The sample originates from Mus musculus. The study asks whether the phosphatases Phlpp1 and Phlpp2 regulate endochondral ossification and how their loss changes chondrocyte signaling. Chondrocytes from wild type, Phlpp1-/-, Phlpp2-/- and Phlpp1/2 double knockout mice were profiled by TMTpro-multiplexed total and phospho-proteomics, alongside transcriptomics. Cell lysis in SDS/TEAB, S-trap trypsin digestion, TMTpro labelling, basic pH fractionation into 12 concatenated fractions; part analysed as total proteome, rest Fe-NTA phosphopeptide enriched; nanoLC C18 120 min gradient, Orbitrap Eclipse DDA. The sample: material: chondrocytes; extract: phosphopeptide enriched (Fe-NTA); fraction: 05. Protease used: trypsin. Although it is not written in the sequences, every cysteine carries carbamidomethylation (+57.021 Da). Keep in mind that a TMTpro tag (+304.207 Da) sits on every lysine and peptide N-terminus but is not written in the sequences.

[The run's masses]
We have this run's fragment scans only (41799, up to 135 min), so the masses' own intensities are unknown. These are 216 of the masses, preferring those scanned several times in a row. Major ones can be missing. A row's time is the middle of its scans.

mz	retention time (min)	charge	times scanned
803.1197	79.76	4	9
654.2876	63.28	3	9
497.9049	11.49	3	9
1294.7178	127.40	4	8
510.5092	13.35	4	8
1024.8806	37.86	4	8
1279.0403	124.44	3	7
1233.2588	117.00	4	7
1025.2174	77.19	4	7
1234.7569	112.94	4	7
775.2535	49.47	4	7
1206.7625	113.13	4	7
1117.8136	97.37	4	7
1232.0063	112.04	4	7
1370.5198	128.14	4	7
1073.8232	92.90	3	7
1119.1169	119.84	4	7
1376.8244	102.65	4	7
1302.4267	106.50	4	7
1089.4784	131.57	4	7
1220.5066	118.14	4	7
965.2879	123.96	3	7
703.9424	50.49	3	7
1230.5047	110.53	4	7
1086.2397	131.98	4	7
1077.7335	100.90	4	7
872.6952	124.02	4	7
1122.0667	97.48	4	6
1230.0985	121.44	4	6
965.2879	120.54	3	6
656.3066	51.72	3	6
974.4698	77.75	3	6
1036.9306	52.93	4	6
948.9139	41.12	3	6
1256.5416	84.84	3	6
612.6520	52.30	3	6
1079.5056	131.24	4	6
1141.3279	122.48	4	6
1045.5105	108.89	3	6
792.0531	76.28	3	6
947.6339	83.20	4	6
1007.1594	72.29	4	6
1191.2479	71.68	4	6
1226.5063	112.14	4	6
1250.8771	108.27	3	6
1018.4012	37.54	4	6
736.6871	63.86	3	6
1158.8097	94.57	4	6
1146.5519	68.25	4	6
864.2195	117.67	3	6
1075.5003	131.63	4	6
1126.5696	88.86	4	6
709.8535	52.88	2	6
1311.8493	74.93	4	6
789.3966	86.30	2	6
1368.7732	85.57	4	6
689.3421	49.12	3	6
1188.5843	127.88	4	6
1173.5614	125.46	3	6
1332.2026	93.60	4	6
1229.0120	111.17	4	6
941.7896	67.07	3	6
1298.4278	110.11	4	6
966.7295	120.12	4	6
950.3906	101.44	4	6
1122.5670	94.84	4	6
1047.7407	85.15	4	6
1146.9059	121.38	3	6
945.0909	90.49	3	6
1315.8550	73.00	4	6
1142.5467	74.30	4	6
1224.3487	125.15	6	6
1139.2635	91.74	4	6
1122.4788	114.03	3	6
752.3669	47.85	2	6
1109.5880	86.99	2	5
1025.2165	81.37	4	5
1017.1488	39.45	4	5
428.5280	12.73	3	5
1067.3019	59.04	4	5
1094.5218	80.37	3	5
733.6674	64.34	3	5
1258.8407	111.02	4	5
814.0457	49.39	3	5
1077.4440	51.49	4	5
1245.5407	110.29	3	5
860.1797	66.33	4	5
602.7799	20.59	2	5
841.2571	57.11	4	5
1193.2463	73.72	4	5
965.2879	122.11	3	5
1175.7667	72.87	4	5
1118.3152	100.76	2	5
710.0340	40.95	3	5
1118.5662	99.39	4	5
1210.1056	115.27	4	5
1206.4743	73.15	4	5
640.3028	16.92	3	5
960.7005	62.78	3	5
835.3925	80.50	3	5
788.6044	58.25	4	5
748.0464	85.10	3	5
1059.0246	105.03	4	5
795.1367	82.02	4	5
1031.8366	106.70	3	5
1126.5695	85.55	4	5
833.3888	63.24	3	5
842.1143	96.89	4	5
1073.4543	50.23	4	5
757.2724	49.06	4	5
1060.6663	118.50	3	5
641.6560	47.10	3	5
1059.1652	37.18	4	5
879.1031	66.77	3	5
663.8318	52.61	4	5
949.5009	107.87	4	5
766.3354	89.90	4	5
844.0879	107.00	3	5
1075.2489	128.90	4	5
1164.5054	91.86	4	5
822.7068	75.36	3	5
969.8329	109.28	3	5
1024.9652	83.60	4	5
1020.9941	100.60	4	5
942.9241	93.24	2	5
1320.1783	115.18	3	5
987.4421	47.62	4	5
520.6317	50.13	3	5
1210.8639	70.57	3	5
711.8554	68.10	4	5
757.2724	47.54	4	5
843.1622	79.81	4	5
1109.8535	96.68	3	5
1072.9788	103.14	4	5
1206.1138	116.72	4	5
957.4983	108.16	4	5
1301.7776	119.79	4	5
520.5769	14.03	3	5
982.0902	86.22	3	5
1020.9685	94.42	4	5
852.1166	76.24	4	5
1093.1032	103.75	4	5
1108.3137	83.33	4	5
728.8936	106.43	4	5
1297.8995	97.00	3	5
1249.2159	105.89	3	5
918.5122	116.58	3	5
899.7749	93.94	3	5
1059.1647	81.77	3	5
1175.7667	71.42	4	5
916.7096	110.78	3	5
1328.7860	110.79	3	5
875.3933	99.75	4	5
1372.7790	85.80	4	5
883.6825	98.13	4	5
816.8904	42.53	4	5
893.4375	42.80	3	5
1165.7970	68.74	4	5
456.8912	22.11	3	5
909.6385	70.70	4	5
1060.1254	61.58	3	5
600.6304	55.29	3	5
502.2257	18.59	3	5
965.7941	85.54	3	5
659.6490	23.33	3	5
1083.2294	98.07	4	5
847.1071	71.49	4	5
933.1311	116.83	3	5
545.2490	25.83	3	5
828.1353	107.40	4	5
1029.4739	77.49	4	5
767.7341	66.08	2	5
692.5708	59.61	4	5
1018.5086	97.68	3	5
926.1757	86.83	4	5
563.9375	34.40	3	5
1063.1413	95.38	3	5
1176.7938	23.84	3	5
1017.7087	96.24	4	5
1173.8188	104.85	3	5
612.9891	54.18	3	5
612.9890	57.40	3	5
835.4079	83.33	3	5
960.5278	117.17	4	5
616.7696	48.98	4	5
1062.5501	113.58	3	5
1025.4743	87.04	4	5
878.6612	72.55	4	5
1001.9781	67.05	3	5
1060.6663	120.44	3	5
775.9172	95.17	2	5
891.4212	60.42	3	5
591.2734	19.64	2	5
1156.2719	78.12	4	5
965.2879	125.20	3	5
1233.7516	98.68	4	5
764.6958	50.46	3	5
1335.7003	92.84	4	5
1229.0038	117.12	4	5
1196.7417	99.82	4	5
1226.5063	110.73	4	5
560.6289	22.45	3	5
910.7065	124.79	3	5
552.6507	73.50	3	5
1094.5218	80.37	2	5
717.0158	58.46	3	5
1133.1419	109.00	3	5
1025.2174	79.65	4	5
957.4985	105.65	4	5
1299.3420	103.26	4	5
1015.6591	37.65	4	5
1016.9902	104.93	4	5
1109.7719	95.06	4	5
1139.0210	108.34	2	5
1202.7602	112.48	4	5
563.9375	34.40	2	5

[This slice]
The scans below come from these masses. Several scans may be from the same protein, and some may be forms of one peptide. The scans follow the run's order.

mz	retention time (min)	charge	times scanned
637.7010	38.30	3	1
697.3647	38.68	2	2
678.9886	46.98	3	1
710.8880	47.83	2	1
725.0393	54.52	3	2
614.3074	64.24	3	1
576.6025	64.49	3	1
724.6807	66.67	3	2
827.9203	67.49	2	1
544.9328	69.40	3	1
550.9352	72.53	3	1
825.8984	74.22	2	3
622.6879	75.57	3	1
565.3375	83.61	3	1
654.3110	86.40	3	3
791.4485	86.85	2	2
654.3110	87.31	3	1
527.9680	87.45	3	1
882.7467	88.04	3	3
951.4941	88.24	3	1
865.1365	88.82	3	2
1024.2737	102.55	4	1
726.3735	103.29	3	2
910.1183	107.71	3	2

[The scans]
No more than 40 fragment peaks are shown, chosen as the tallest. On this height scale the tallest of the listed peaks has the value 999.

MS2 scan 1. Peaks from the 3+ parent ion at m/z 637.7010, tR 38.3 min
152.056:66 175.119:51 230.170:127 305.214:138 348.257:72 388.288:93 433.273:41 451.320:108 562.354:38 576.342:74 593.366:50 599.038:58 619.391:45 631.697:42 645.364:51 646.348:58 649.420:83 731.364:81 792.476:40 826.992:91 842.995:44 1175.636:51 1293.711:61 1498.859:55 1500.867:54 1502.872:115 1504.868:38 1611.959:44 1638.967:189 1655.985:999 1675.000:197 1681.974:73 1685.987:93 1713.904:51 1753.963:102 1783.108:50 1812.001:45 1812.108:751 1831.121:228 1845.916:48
Peptide call: RDS[Phospho]KSPTK - 50%; else RDSKS[Phospho]PTK - 40%
Protein: Band 4.1-like protein 2 (Epb41l2, O70318)
Interpreted peaks for the first candidate: 451.320 y(1), 649.420 y(3), 576.342 b(2), 1175.636 b(4), 619.391 y(6)-98^2, 645.364 b(3)-98, 631.697 parent-18^3, 305.214 tag ion

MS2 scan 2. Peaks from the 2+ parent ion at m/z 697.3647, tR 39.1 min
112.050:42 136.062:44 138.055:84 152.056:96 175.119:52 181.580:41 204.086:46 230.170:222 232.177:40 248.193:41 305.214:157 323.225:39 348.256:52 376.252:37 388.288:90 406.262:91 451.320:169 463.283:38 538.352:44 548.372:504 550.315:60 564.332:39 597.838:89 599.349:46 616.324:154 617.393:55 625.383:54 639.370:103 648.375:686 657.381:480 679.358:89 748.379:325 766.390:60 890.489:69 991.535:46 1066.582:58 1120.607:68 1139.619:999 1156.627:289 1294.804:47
Peptide call: TGSES[Phospho]PK - 99%
Protein: Axin-1 (Axin1, O35625)
Interpreted peaks: 451.320 y(1), 548.372 y(2), 406.262 b(1), 463.283 b(2), 550.315 b(3), 679.358 b(4), 617.393 y(3)-98, 890.489 y(6)-98, 748.379 b(5)-98, 648.375 parent-98^2, 305.214 tag ion

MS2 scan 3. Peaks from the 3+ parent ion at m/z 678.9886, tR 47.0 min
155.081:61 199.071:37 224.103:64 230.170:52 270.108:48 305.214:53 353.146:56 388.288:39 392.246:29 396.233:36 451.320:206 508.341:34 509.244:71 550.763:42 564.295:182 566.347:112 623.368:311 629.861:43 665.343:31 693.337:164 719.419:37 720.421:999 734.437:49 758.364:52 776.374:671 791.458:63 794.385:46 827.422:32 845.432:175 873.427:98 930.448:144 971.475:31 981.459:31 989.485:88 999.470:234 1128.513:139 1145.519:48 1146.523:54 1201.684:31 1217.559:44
Peptide call: SGDET[Phospho]PGSEAPGDK - 55%; else SGDETPGS[Phospho]EAPGDK - 45%
Protein: Heterogeneous nuclear ribonucleoprotein U-like protein 2 (Hnrnpul2, Q00PI9)
Interpreted peaks for the first candidate: 451.320 y(1), 566.347 y(2), 623.368 y(3), 720.421 y(4), 791.458 y(5), 396.233 y(5)^2, 392.246 b(1), 564.295 b(3), 693.337 b(4), 776.374 b(5)-98, 873.427 b(6)-98, 930.448 b(7)-98, 1146.523 b(9)-98, 1217.559 b(10)-98, 665.343 a(4), 155.081 PG internal, 270.108 PGD internal, 305.214 tag ion

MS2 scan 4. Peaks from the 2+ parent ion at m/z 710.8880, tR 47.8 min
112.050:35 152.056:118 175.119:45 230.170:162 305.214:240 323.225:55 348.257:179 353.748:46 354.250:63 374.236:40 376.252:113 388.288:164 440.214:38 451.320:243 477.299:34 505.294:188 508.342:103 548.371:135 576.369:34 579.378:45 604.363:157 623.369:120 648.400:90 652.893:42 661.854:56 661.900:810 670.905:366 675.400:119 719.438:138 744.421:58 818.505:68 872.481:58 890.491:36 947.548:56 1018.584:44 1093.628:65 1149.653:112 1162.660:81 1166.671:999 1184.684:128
Peptide call: AEVAS[Phospho]QK - 99%
Protein: Band 4.1-like protein 2 (Epb41l2, O70318)
Interpreted peaks: 451.320 y(1), 579.378 y(2), 376.252 b(1), 505.294 b(2), 604.363 b(3), 675.400 b(4), 648.400 y(3)-98, 719.438 y(4)-98, 818.505 y(5)-98, 947.548 y(6)-98, 744.421 b(5)-98, 872.481 b(6)-98, 348.257 a(1), 477.299 a(2), 576.369 a(3), 661.900 parent-98^2, 305.214 tag ion

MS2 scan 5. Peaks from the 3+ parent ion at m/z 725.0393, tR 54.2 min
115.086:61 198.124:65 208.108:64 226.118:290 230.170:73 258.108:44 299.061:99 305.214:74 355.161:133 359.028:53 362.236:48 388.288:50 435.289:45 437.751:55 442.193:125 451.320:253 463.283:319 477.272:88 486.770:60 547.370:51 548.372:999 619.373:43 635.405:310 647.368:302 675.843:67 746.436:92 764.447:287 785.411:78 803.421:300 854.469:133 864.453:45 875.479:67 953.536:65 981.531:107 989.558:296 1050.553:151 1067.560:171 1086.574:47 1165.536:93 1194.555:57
Peptide call: GTPSSS[Phospho]PVSPQESPK - 65%; else GTPSS[Phospho]SPVSPQESPK - 20%; else GTPSSSPVS[Phospho]PQESPK - 15%
Protein: Sorbin and SH3 domain-containing protein 1 (Sorbs1, Q62417)
Interpreted peaks for the first candidate: 451.320 y(1), 548.372 y(2), 635.405 y(3), 764.447 y(4), 989.558 y(6), 362.236 b(1), 463.283 b(2), 647.368 b(4), 746.436 y(4)-18, 875.479 y(5)-17, 437.751 y(5)-18^2, 486.770 y(6)-17^2, 803.421 b(6)-98, 1086.574 b(9)-98, 435.289 a(2), 619.373 a(4), 198.124 PQ-28 internal, 226.118 PQ internal, 258.108 QE internal, 355.161 PQE internal, 442.193 SPQE internal, 305.214 tag ion

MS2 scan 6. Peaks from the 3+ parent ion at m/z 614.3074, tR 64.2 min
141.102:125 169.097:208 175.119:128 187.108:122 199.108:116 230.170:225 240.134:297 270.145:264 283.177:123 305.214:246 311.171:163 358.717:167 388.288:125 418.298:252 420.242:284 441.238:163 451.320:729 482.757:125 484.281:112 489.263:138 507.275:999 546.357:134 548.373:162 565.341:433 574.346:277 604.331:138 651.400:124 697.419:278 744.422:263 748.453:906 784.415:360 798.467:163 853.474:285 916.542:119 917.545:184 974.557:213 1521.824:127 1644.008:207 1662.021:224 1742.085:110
Peptide call: DSPPT[Phospho]PTM[Oxidation]YK - 95%
Protein: Palmitoyltransferase ZDHHC5 (Zdhhc5, Q8VDZ4)
Interpreted peaks: 451.320 y(1), 420.242 b(1), 507.275 b(2), 604.331 b(3), 697.419 y(3)-64, 798.467 y(4)-64, 489.263 b(2)-18, 784.415 b(5)-98, 305.214 tag ion

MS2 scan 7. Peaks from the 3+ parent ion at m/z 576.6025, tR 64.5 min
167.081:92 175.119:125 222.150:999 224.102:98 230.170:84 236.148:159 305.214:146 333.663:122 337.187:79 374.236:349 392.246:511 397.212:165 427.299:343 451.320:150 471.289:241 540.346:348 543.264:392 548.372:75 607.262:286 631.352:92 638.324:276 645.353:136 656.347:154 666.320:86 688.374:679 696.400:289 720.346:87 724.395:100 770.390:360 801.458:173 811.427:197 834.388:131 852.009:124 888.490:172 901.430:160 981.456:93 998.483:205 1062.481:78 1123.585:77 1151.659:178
Peptide call: S[Phospho]PPPMNLGM[Oxidation]NNR - 99%
Protein: Myocyte-specific enhancer factor 2C (Mef2c, Q8CFN5)
Interpreted peaks: 175.119 y(1), 607.262 y(5), 720.346 y(6), 834.388 y(7), 1062.481 y(9), 666.320 b(3), 543.264 y(5)-64, 656.347 y(6)-64, 770.390 y(7)-64, 901.430 y(8)-64, 998.483 y(9)-64, 471.289 b(2)-98, 638.324 a(3), 305.214 tag ion

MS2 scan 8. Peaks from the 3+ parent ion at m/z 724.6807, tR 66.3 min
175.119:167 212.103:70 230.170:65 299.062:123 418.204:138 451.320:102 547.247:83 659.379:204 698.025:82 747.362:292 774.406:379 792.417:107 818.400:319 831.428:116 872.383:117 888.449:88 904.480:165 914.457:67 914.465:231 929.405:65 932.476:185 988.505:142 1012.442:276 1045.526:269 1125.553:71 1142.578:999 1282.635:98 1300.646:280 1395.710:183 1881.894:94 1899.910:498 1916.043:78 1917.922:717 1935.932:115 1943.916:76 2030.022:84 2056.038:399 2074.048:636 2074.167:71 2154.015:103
Peptide call: RES[Phospho]DGTPGGLASLENER - 99%
Protein: Sorbin and SH3 domain-containing protein 1 (Sorbs1, Q62417)
Interpreted peaks: 175.119 y(1), 418.204 y(3), 547.247 y(4), 747.362 y(6), 818.400 y(7), 988.505 y(9), 1045.526 y(10), 1142.578 y(11), 1300.646 y(13), 872.383 b(4), 929.405 b(5), 914.457 y(8)-17, 1125.553 y(11)-17, 1282.635 y(13)-18, 659.379 b(3)-98, 774.406 b(4)-98, 831.428 b(5)-98, 932.476 b(6)-98, 1012.442 b(6)-18, 212.103 PGG internal

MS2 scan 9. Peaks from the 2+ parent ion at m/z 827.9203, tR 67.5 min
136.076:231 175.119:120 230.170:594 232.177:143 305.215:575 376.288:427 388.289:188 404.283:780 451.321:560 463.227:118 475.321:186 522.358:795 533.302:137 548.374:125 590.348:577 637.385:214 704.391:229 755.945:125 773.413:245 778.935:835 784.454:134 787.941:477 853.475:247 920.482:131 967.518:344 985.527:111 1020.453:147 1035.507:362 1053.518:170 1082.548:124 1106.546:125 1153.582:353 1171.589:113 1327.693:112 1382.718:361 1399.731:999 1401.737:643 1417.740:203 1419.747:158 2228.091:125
Peptide call: VADNS[Phospho]FDAK - 99%
Protein: Nucleolar and coiled-body phosphoprotein 1 (Nolc1, E9Q5C9)
Interpreted peaks: 451.321 y(1), 522.358 y(2), 637.385 y(3), 784.454 y(4), 404.283 b(1), 475.321 b(2), 590.348 b(3), 704.391 b(4), 853.475 y(5)-98, 967.518 y(6)-98, 1082.548 y(7)-98, 1153.582 y(8)-98, 773.413 b(5)-98, 920.482 b(6)-98, 1035.507 b(7)-98, 1106.546 b(8)-98, 376.288 a(1), 778.935 parent-98^2, 305.215 tag ion

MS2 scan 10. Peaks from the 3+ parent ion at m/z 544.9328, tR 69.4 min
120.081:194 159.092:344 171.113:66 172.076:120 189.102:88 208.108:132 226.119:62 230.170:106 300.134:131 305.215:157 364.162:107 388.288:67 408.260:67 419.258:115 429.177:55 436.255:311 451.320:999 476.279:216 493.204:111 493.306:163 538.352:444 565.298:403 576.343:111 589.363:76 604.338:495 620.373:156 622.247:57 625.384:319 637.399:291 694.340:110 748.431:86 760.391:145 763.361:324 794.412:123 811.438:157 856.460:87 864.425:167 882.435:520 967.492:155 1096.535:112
Peptide call: MEES[Phospho]FSSK - 98%
Protein: Lamina-associated polypeptide 2, isoforms beta/delta/epsilon/gamma (Tmpo, Q61029)
Interpreted peaks: 451.320 y(1), 538.352 y(2), 625.384 y(3), 436.255 b(1), 565.298 b(2), 694.340 b(3), 763.361 b(4)-98, 408.260 a(1), 120.081 imm. F, 305.215 tag ion

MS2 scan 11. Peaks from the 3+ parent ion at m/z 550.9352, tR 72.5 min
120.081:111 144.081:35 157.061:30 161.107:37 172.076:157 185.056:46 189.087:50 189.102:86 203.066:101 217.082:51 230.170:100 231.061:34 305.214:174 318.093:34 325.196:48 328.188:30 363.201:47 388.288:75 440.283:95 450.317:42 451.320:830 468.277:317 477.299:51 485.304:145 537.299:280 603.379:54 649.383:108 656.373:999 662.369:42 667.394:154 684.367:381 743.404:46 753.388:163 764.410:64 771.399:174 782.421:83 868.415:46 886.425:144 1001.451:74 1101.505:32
Peptide call: YS[Phospho]FSDDTK - 95%
Protein: Sorbin and SH3 domain-containing protein 1 (Sorbs1, Q62417)
Interpreted peaks: 451.320 y(1), 667.394 y(3), 782.421 y(4), 468.277 b(1), 649.383 y(3)-18, 325.196 y(3)-18^2, 764.410 y(4)-18, 537.299 b(2)-98, 684.367 b(3)-98, 771.399 b(4)-98, 886.425 b(5)-98, 1001.451 b(6)-98, 440.283 a(1), 185.056 SD-18 internal, 189.087 DT-28 internal, 203.066 SD internal, 217.082 DT internal, 231.061 DD internal, 318.093 SDD internal, 120.081 imm. F, 305.214 tag ion

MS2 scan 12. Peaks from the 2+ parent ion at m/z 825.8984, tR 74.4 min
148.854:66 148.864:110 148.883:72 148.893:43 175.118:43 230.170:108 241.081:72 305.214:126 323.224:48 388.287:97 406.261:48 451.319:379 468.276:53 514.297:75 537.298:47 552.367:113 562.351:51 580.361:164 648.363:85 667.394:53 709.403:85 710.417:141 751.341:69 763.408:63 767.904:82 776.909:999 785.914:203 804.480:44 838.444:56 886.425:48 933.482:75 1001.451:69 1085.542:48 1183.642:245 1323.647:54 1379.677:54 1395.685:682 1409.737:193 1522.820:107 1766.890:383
The same neutral mass as scan 11, at another charge, but 2 min later. The peaks in common include that scan's b(1), y(1) and y(3).
Peptide call: YS[Phospho]FSDDTK - 65%; else YSFS[Phospho]DDTK - 30%
Protein: Sorbin and SH3 domain-containing protein 1 (Sorbs1, Q62417)
Interpreted peaks for the first candidate: 451.319 y(1), 552.367 y(2), 667.394 y(3), 468.276 b(1), 1085.542 y(7)-98, 537.298 b(2)-98, 886.425 b(5)-98, 1001.451 b(6)-98, 776.909 parent-98^2, 305.214 tag ion

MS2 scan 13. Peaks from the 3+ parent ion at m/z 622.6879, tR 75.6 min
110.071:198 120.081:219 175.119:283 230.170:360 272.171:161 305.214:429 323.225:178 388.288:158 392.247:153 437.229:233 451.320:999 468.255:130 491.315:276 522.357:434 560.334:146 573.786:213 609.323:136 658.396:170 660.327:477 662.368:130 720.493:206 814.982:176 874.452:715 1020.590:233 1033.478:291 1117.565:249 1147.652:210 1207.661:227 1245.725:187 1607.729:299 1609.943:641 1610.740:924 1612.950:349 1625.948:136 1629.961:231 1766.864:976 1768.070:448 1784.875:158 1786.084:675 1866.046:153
Peptide call: QRS[Phospho]YNLVVAK - 98%
Protein: Band 4.1-like protein 2 (Epb41l2, O70318)
Interpreted peaks: 451.320 y(1), 522.357 y(2), 720.493 y(4), 1033.478 b(5), 573.786 b(6)^2, 658.396 b(3)-98, 468.255 b(5)-98^2, 1147.652 b(7)-98, 1866.046 parent, 305.214 tag ion

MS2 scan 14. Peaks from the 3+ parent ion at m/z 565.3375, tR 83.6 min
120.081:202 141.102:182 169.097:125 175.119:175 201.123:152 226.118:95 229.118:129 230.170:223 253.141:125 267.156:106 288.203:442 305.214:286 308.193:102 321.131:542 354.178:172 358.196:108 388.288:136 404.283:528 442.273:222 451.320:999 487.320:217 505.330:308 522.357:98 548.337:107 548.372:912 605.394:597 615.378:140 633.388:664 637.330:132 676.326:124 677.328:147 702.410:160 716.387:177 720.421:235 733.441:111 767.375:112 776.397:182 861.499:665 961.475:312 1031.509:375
Peptide call: VTQLDLDGPK - 99%
Protein: 28 kDa heat- and acid-stable phosphoprotein (Pdap1, Q3UHX2)
Interpreted peaks: 451.320 y(1), 548.372 y(2), 605.394 y(3), 720.421 y(4), 404.283 b(1), 505.330 b(2), 633.388 b(3), 861.499 b(5), 702.410 y(4)-18, 487.320 b(2)-18, 615.378 b(3)-18, 201.123 LD-28 internal, 229.118 LD internal, 305.214 tag ion

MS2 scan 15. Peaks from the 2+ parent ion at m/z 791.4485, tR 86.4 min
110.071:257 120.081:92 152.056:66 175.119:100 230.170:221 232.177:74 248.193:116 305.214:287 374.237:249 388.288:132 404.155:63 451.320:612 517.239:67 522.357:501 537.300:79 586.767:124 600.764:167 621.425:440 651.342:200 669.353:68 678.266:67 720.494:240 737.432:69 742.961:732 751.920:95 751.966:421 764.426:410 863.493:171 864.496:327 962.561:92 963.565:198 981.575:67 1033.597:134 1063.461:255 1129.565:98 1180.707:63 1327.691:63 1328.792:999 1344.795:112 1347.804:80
Relative to scan 13, this peptide measures about 284.16 Da lighter. Recurring here: scan 13's y(1), y(2) and y(4).
Peptide call: S[Phospho]YNLVVAK - 99%
Protein: Band 4.1-like protein 2 (Epb41l2, O70318)
Interpreted peaks: 451.320 y(1), 522.357 y(2), 621.425 y(3), 720.494 y(4), 537.300 b(2)-98, 651.342 b(3)-98, 764.426 b(4)-98, 863.493 b(5)-98, 962.561 b(6)-98, 1033.597 b(7)-98, 305.214 tag ion

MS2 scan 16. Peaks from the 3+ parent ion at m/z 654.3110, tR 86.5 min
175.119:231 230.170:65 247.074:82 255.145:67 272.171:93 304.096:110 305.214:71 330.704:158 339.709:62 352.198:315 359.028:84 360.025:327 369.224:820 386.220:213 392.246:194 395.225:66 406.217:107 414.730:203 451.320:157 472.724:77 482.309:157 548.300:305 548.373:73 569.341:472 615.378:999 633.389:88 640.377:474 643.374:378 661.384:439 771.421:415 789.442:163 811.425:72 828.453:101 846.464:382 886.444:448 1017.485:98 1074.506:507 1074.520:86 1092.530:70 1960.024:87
Peptide call: SSS[Phospho]LQGMDMASLPPR - 65%; else SS[Phospho]SLQGMDMASLPPR - 35%
Protein: pre-mRNA 3' end processing protein WDR33 (Wdr33, Q8K4P0)
Interpreted peaks for the first candidate: 175.119 y(1), 272.171 y(2), 369.224 y(3), 482.309 y(4), 569.341 y(5), 640.377 y(6), 771.421 y(7), 886.444 y(8), 1017.485 y(9), 1074.506 y(10), 392.246 b(1), 255.145 y(2)-17, 352.198 y(3)-17, 548.300 b(3)-98, 661.384 b(4)-98, 789.442 b(5)-98, 846.464 b(6)-98, 1092.530 b(8)-98, 247.074 MD internal, 304.096 GMD internal, 305.214 tag ion

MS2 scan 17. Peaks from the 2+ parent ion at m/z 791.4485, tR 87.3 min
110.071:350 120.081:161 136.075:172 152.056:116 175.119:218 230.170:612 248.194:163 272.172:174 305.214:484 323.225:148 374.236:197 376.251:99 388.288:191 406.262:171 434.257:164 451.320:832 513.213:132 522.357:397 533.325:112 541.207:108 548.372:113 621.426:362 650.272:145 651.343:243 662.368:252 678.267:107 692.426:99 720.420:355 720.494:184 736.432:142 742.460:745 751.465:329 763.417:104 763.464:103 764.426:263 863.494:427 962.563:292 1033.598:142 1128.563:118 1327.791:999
Same precursor as scan 15. Shared peaks include that scan's y(1), y(2), y(3) and y(4).
Peptide call: S[Phospho]YNLVVAK - 99%
Protein: Band 4.1-like protein 2 (Epb41l2, O70318)
Interpreted peaks: 451.320 y(1), 522.357 y(2), 621.426 y(3), 720.494 y(4), 651.343 b(3)-98, 764.426 b(4)-98, 863.494 b(5)-98, 962.563 b(6)-98, 1033.598 b(7)-98, 742.460 parent-98^2, 136.075 imm. Y, 305.214 tag ion

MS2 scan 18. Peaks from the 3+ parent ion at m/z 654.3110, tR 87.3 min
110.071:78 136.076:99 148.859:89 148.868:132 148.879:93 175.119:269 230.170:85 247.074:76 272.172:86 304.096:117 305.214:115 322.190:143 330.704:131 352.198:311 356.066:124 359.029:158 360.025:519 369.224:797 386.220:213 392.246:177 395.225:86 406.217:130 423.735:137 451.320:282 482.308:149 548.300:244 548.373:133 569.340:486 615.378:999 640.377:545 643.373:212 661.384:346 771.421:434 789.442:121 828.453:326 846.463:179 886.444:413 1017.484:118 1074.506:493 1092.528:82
Peptide call: SSS[Phospho]LQGMDMASLPPR - 55%; else SS[Phospho]SLQGMDMASLPPR - 40%
Protein: pre-mRNA 3' end processing protein WDR33 (Wdr33, Q8K4P0)
Interpreted peaks for the first candidate: 175.119 y(1), 272.172 y(2), 369.224 y(3), 482.308 y(4), 569.340 y(5), 640.377 y(6), 771.421 y(7), 886.444 y(8), 1017.484 y(9), 1074.506 y(10), 392.246 b(1), 352.198 y(3)-17, 548.300 b(3)-98, 661.384 b(4)-98, 789.442 b(5)-98, 846.463 b(6)-98, 1092.528 b(8)-98, 247.074 MD internal, 304.096 GMD internal, 305.214 tag ion

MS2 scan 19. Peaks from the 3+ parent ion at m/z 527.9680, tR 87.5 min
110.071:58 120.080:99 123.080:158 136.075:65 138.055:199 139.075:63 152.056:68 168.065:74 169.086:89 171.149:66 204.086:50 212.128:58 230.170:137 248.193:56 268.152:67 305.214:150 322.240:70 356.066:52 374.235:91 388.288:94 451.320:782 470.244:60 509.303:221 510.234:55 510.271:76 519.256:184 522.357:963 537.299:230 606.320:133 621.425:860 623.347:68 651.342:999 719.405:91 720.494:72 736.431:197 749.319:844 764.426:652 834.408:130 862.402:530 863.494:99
The same neutral mass as scan 15, at another charge. Shared peaks include that scan's y(1), y(2), y(3) and y(4).
Peptide call: S[Phospho]YNLVVAK - 99%
Protein: Band 4.1-like protein 2 (Epb41l2, O70318)
Interpreted peaks: 451.320 y(1), 522.357 y(2), 621.425 y(3), 720.494 y(4), 749.319 b(3), 862.402 b(4), 537.299 b(2)-98, 651.342 b(3)-98, 764.426 b(4)-98, 863.494 b(5)-98, 834.408 a(4), 136.075 imm. Y, 305.214 tag ion

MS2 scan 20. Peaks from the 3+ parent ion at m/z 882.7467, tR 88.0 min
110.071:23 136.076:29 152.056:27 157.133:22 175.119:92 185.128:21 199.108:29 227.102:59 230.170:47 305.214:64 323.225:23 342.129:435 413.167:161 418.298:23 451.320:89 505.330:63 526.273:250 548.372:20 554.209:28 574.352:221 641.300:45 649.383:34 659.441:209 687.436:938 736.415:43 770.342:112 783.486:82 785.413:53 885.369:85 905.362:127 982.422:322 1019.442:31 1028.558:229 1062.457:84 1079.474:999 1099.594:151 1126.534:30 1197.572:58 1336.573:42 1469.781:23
Peptide call: SLS[Phospho]IPEDAIAADPPDEDHVDR - 98%
Protein: Spermatogenesis associated 13 (Spata13, E9Q3I3)
Interpreted peaks: 175.119 y(1), 526.273 y(4), 641.300 y(5), 770.342 y(6), 885.369 y(7), 982.422 y(8), 1079.474 y(9), 1336.573 y(12), 505.330 b(2), 785.413 b(4), 1126.534 b(7), 1197.572 b(8), 1062.457 y(9)-17, 574.352 b(3)-98, 687.436 b(4)-98, 1028.558 b(7)-98, 1099.594 b(8)-98, 1469.781 b(12)-98, 157.133 AI-28 internal, 185.128 AI internal, 199.108 PE-28 internal, 227.102 PE internal, 342.129 PED internal, 413.167 PEDA internal, 554.209 PPDED internal, 110.071 imm. H, 305.214 tag ion

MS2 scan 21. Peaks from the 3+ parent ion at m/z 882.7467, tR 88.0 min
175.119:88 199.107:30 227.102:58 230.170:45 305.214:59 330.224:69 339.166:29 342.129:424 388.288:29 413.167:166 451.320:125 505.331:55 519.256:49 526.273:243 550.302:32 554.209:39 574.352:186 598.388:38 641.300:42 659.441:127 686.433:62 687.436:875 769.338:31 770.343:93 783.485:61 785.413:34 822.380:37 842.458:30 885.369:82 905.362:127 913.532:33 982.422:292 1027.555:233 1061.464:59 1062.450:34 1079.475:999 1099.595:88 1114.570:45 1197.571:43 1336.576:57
Same precursor as scan 20 and at about the same time. Recurring here: scan 20's y(1), y(4), y(5), y(6), y(7), y(8), y(9) and y(12).
Peptide call: SLS[Phospho]IPEDAIAADPPDEDHVDR - 98%
Protein: Spermatogenesis associated 13 (Spata13, E9Q3I3)
Interpreted peaks: 175.119 y(1), 526.273 y(4), 641.300 y(5), 770.343 y(6), 885.369 y(7), 982.422 y(8), 1079.475 y(9), 1336.576 y(12), 505.331 b(2), 785.413 b(4), 1197.571 b(8), 1061.464 y(9)-18, 1062.450 y(9)-17, 574.352 b(3)-98, 687.436 b(4)-98, 913.532 b(6)-98, 1099.595 b(8)-98, 199.107 PE-28 internal, 227.102 PE internal, 342.129 PED internal, 413.167 PEDA internal, 554.209 PPDED internal, 305.214 tag ion

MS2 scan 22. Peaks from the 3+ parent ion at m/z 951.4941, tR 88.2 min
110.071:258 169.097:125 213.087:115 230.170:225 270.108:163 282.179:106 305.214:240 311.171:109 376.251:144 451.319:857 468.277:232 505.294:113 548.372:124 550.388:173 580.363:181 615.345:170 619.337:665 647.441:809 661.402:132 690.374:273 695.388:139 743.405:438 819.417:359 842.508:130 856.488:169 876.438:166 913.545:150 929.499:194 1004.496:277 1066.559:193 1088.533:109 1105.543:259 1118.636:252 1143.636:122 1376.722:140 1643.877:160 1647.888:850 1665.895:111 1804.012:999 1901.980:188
Peptide call: SSS[Phospho]APNVHINTIEPVNIDEK - 45%; else SS[Phospho]SAPNVHINTIEPVNIDEK - 30%; else S[Phospho]SSAPNVHINTIEPVNIDEK - 15%
Protein: Isoform 1 of Serine/threonine-protein kinase B-raf (Braf, P28028-1)
Interpreted peaks for the first candidate: 451.319 y(1), 580.363 y(2), 695.388 y(3), 1118.636 y(7), 615.345 y(8)-18^2, 619.337 b(4)-98, 929.499 b(7)-98, 1066.559 b(8)-98, 311.171 PNV internal, 110.071 imm. H, 305.214 tag ion

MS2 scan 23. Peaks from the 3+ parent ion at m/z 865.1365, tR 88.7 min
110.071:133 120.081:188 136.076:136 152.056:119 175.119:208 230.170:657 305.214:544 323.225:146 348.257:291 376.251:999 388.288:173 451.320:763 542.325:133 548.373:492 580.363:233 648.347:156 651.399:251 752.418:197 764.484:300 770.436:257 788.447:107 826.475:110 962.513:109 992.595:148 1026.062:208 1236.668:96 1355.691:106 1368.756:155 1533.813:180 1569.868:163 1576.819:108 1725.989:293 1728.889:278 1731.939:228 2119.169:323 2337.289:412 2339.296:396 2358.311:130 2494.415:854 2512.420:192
Peptide call: APS[Phospho]IDGKEDLDLAEK - 99%
Protein: Bromodomain-containing protein 8 (Brd8, Q8R3B7)
Interpreted peaks: 451.320 y(1), 580.363 y(2), 651.399 y(3), 764.484 y(4), 992.595 y(6), 1236.668 y(8), 1725.989 y(10), 376.251 b(1), 826.475 y(9)-17^2, 542.325 b(3)-98, 770.436 b(5)-98, 752.418 b(9)-98^2, 1731.939 b(11)-98, 348.257 a(1), 305.214 tag ion

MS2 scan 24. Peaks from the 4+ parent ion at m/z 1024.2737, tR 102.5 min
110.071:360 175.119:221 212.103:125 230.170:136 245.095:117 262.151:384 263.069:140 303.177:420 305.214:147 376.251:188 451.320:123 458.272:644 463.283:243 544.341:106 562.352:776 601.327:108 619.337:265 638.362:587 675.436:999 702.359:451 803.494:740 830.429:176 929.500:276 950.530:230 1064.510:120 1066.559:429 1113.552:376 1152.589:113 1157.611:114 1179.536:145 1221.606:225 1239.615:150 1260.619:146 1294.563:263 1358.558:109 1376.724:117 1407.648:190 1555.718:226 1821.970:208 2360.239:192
Peptide call: SSS[Phospho]APNVHINTIEPVNIDEKFPEVELQDQR - 50%; else SS[Phospho]SAPNVHINTIEPVNIDEKFPEVELQDQR - 20%; else S[Phospho]SSAPNVHINTIEPVNIDEKFPEVELQDQR - 20%
Protein: Isoform 1 of Serine/threonine-protein kinase B-raf (Braf, P28028-1)
Interpreted peaks for the first candidate: 175.119 y(1), 303.177 y(2), 1113.552 y(9), 1260.619 y(10), 1821.970 y(12), 2360.239 y(17), 830.429 y(18)^3, 619.337 b(4)-98, 929.500 b(7)-98, 1066.559 b(8)-98, 1152.589 b(19)-98^2, 110.071 imm. H, 305.214 tag ion

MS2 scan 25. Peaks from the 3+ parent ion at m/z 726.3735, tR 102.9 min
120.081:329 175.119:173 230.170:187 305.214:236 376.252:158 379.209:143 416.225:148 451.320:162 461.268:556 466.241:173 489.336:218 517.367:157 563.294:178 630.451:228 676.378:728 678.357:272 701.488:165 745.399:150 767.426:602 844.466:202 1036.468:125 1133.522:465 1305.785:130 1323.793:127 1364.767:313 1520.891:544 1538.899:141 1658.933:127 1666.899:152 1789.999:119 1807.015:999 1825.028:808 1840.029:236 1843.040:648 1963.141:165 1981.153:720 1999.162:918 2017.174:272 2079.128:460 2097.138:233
Peptide call: SS[Phospho]PFKVS[Phospho]PLSFGR - 90%; else S[Phospho]SPFKVS[Phospho]PLSFGR - 10%
Protein: Caveolae-associated protein 2 (Cavin2, Q63918)
Interpreted peaks for the first candidate: 175.119 y(1), 379.209 y(3), 466.241 y(4), 676.378 y(6), 745.399 y(7)-98, 844.466 y(8)-98, 1520.891 y(11)-98, 461.268 b(2)-98, 120.081 imm. F, 305.214 tag ion

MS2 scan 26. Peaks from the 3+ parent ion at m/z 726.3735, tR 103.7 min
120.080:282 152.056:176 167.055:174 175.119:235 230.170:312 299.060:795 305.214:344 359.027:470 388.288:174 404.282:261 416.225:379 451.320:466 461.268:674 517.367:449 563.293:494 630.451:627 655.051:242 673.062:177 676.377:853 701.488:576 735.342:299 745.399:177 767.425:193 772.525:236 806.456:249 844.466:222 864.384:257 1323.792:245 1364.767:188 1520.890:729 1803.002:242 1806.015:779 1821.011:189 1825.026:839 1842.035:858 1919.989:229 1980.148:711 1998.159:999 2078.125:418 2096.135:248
Peptide call: SS[Phospho]PFKVS[Phospho]PLSFGR - 80%; else S[Phospho]SPFKVS[Phospho]PLSFGR - 10%
Protein: Caveolae-associated protein 2 (Cavin2, Q63918)
Interpreted peaks for the first candidate: 175.119 y(1), 676.377 y(6), 745.399 y(7)-98, 844.466 y(8)-98, 1520.890 y(11)-98, 461.268 b(2)-98, 120.080 imm. F, 305.214 tag ion

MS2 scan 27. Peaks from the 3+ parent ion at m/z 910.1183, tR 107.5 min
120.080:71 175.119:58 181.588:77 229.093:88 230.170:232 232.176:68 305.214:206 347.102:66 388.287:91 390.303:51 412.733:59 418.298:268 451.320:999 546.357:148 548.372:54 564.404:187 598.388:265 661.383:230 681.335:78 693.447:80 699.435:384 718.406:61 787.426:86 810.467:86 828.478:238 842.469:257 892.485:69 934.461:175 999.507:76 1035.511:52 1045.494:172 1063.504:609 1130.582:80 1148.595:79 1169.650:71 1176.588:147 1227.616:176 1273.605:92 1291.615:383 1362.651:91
Peptide call: LQDGS[Phospho]M[Oxidation]EIDAVNNLETFK - 99%
Protein: Leukocyte cell-derived chemotaxin 1 (Cnmd, Q9Z1F6)
Interpreted peaks: 451.320 y(1), 598.388 y(2), 699.435 y(3), 828.478 y(4), 1169.650 y(7), 418.298 b(1), 546.357 b(2), 661.383 b(3), 718.406 b(4), 810.467 y(4)-18, 787.426 b(5)-98, 934.461 b(6)-98, 1063.504 b(7)-98, 1176.588 b(8)-98, 1291.615 b(9)-98, 1362.651 b(10)-98, 390.303 a(1), 229.093 NN internal, 120.080 imm. F, 305.214 tag ion

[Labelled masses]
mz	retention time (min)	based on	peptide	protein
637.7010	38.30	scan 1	RDS[Phospho]KSPTK (site uncertain)	Epb41l2
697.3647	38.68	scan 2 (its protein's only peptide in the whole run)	TGSES[Phospho]PK	Axin1 (rests on one peptide)
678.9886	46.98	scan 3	SGDET[Phospho]PGSEAPGDK (site uncertain)	Hnrnpul2
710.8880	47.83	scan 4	AEVAS[Phospho]QK	Epb41l2
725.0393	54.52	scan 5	GTPSSS[Phospho]PVSPQESPK (site uncertain)	Sorbs1
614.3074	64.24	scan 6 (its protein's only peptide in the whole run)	DSPPT[Phospho]PTM[Oxidation]YK	Zdhhc5 (rests on one peptide)
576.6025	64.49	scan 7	S[Phospho]PPPMNLGM[Oxidation]NNR	Mef2c
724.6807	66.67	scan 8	RES[Phospho]DGTPGGLASLENER	Sorbs1
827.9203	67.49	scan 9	VADNS[Phospho]FDAK	Nolc1
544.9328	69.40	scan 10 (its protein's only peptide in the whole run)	MEES[Phospho]FSSK	Tmpo (rests on one peptide)
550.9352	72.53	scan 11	YS[Phospho]FSDDTK	Sorbs1
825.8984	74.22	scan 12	YS[Phospho]FSDDTK (site uncertain)	Sorbs1
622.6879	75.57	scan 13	QRS[Phospho]YNLVVAK	Epb41l2
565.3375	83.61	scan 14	VTQLDLDGPK	Pdap1
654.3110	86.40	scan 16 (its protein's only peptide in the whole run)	SSS[Phospho]LQGMDMASLPPR (site uncertain)	Wdr33 (rests on one peptide)
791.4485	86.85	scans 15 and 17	S[Phospho]YNLVVAK	Epb41l2
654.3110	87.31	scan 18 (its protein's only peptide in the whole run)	SSS[Phospho]LQGMDMASLPPR (site uncertain)	Wdr33 (rests on one peptide)
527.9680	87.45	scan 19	S[Phospho]YNLVVAK	Epb41l2
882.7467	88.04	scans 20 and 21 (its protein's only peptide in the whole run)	SLS[Phospho]IPEDAIAADPPDEDHVDR	Spata13 (rests on one peptide)
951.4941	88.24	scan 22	SSS[Phospho]APNVHINTIEPVNIDEK (site uncertain)	Braf
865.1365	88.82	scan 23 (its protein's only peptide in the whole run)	APS[Phospho]IDGKEDLDLAEK	Brd8 (rests on one peptide)
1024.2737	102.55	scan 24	SSS[Phospho]APNVHINTIEPVNIDEKFPEVELQDQR (site uncertain)	Braf
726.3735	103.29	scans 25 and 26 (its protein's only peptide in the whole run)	SS[Phospho]PFKVS[Phospho]PLSFGR (site uncertain)	Cavin2 (rests on one peptide)
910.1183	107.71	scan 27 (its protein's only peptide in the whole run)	LQDGS[Phospho]M[Oxidation]EIDAVNNLETFK	Cnmd (rests on one peptide)

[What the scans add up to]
- Scans 1, 4, 13, 15, 17 and 19: 4 peptides of Band 4.1-like protein 2 (Epb41l2, O70318). These scans cover residues 84-93, 197-203 and 578-585 of its 988 residues.
- Scans 5, 8, 11 and 12: 3 peptides of Sorbin and SH3 domain-containing protein 1 (Sorbs1, Q62417). These scans cover residues 50-64, 253-260 and 430-446 of its 1290 residues.
- Scans 22 and 24: 2 peptides of Isoform 1 of Serine/threonine-protein kinase B-raf (Braf, P28028-1). These scans cover residues 346-375 of its 804 residues.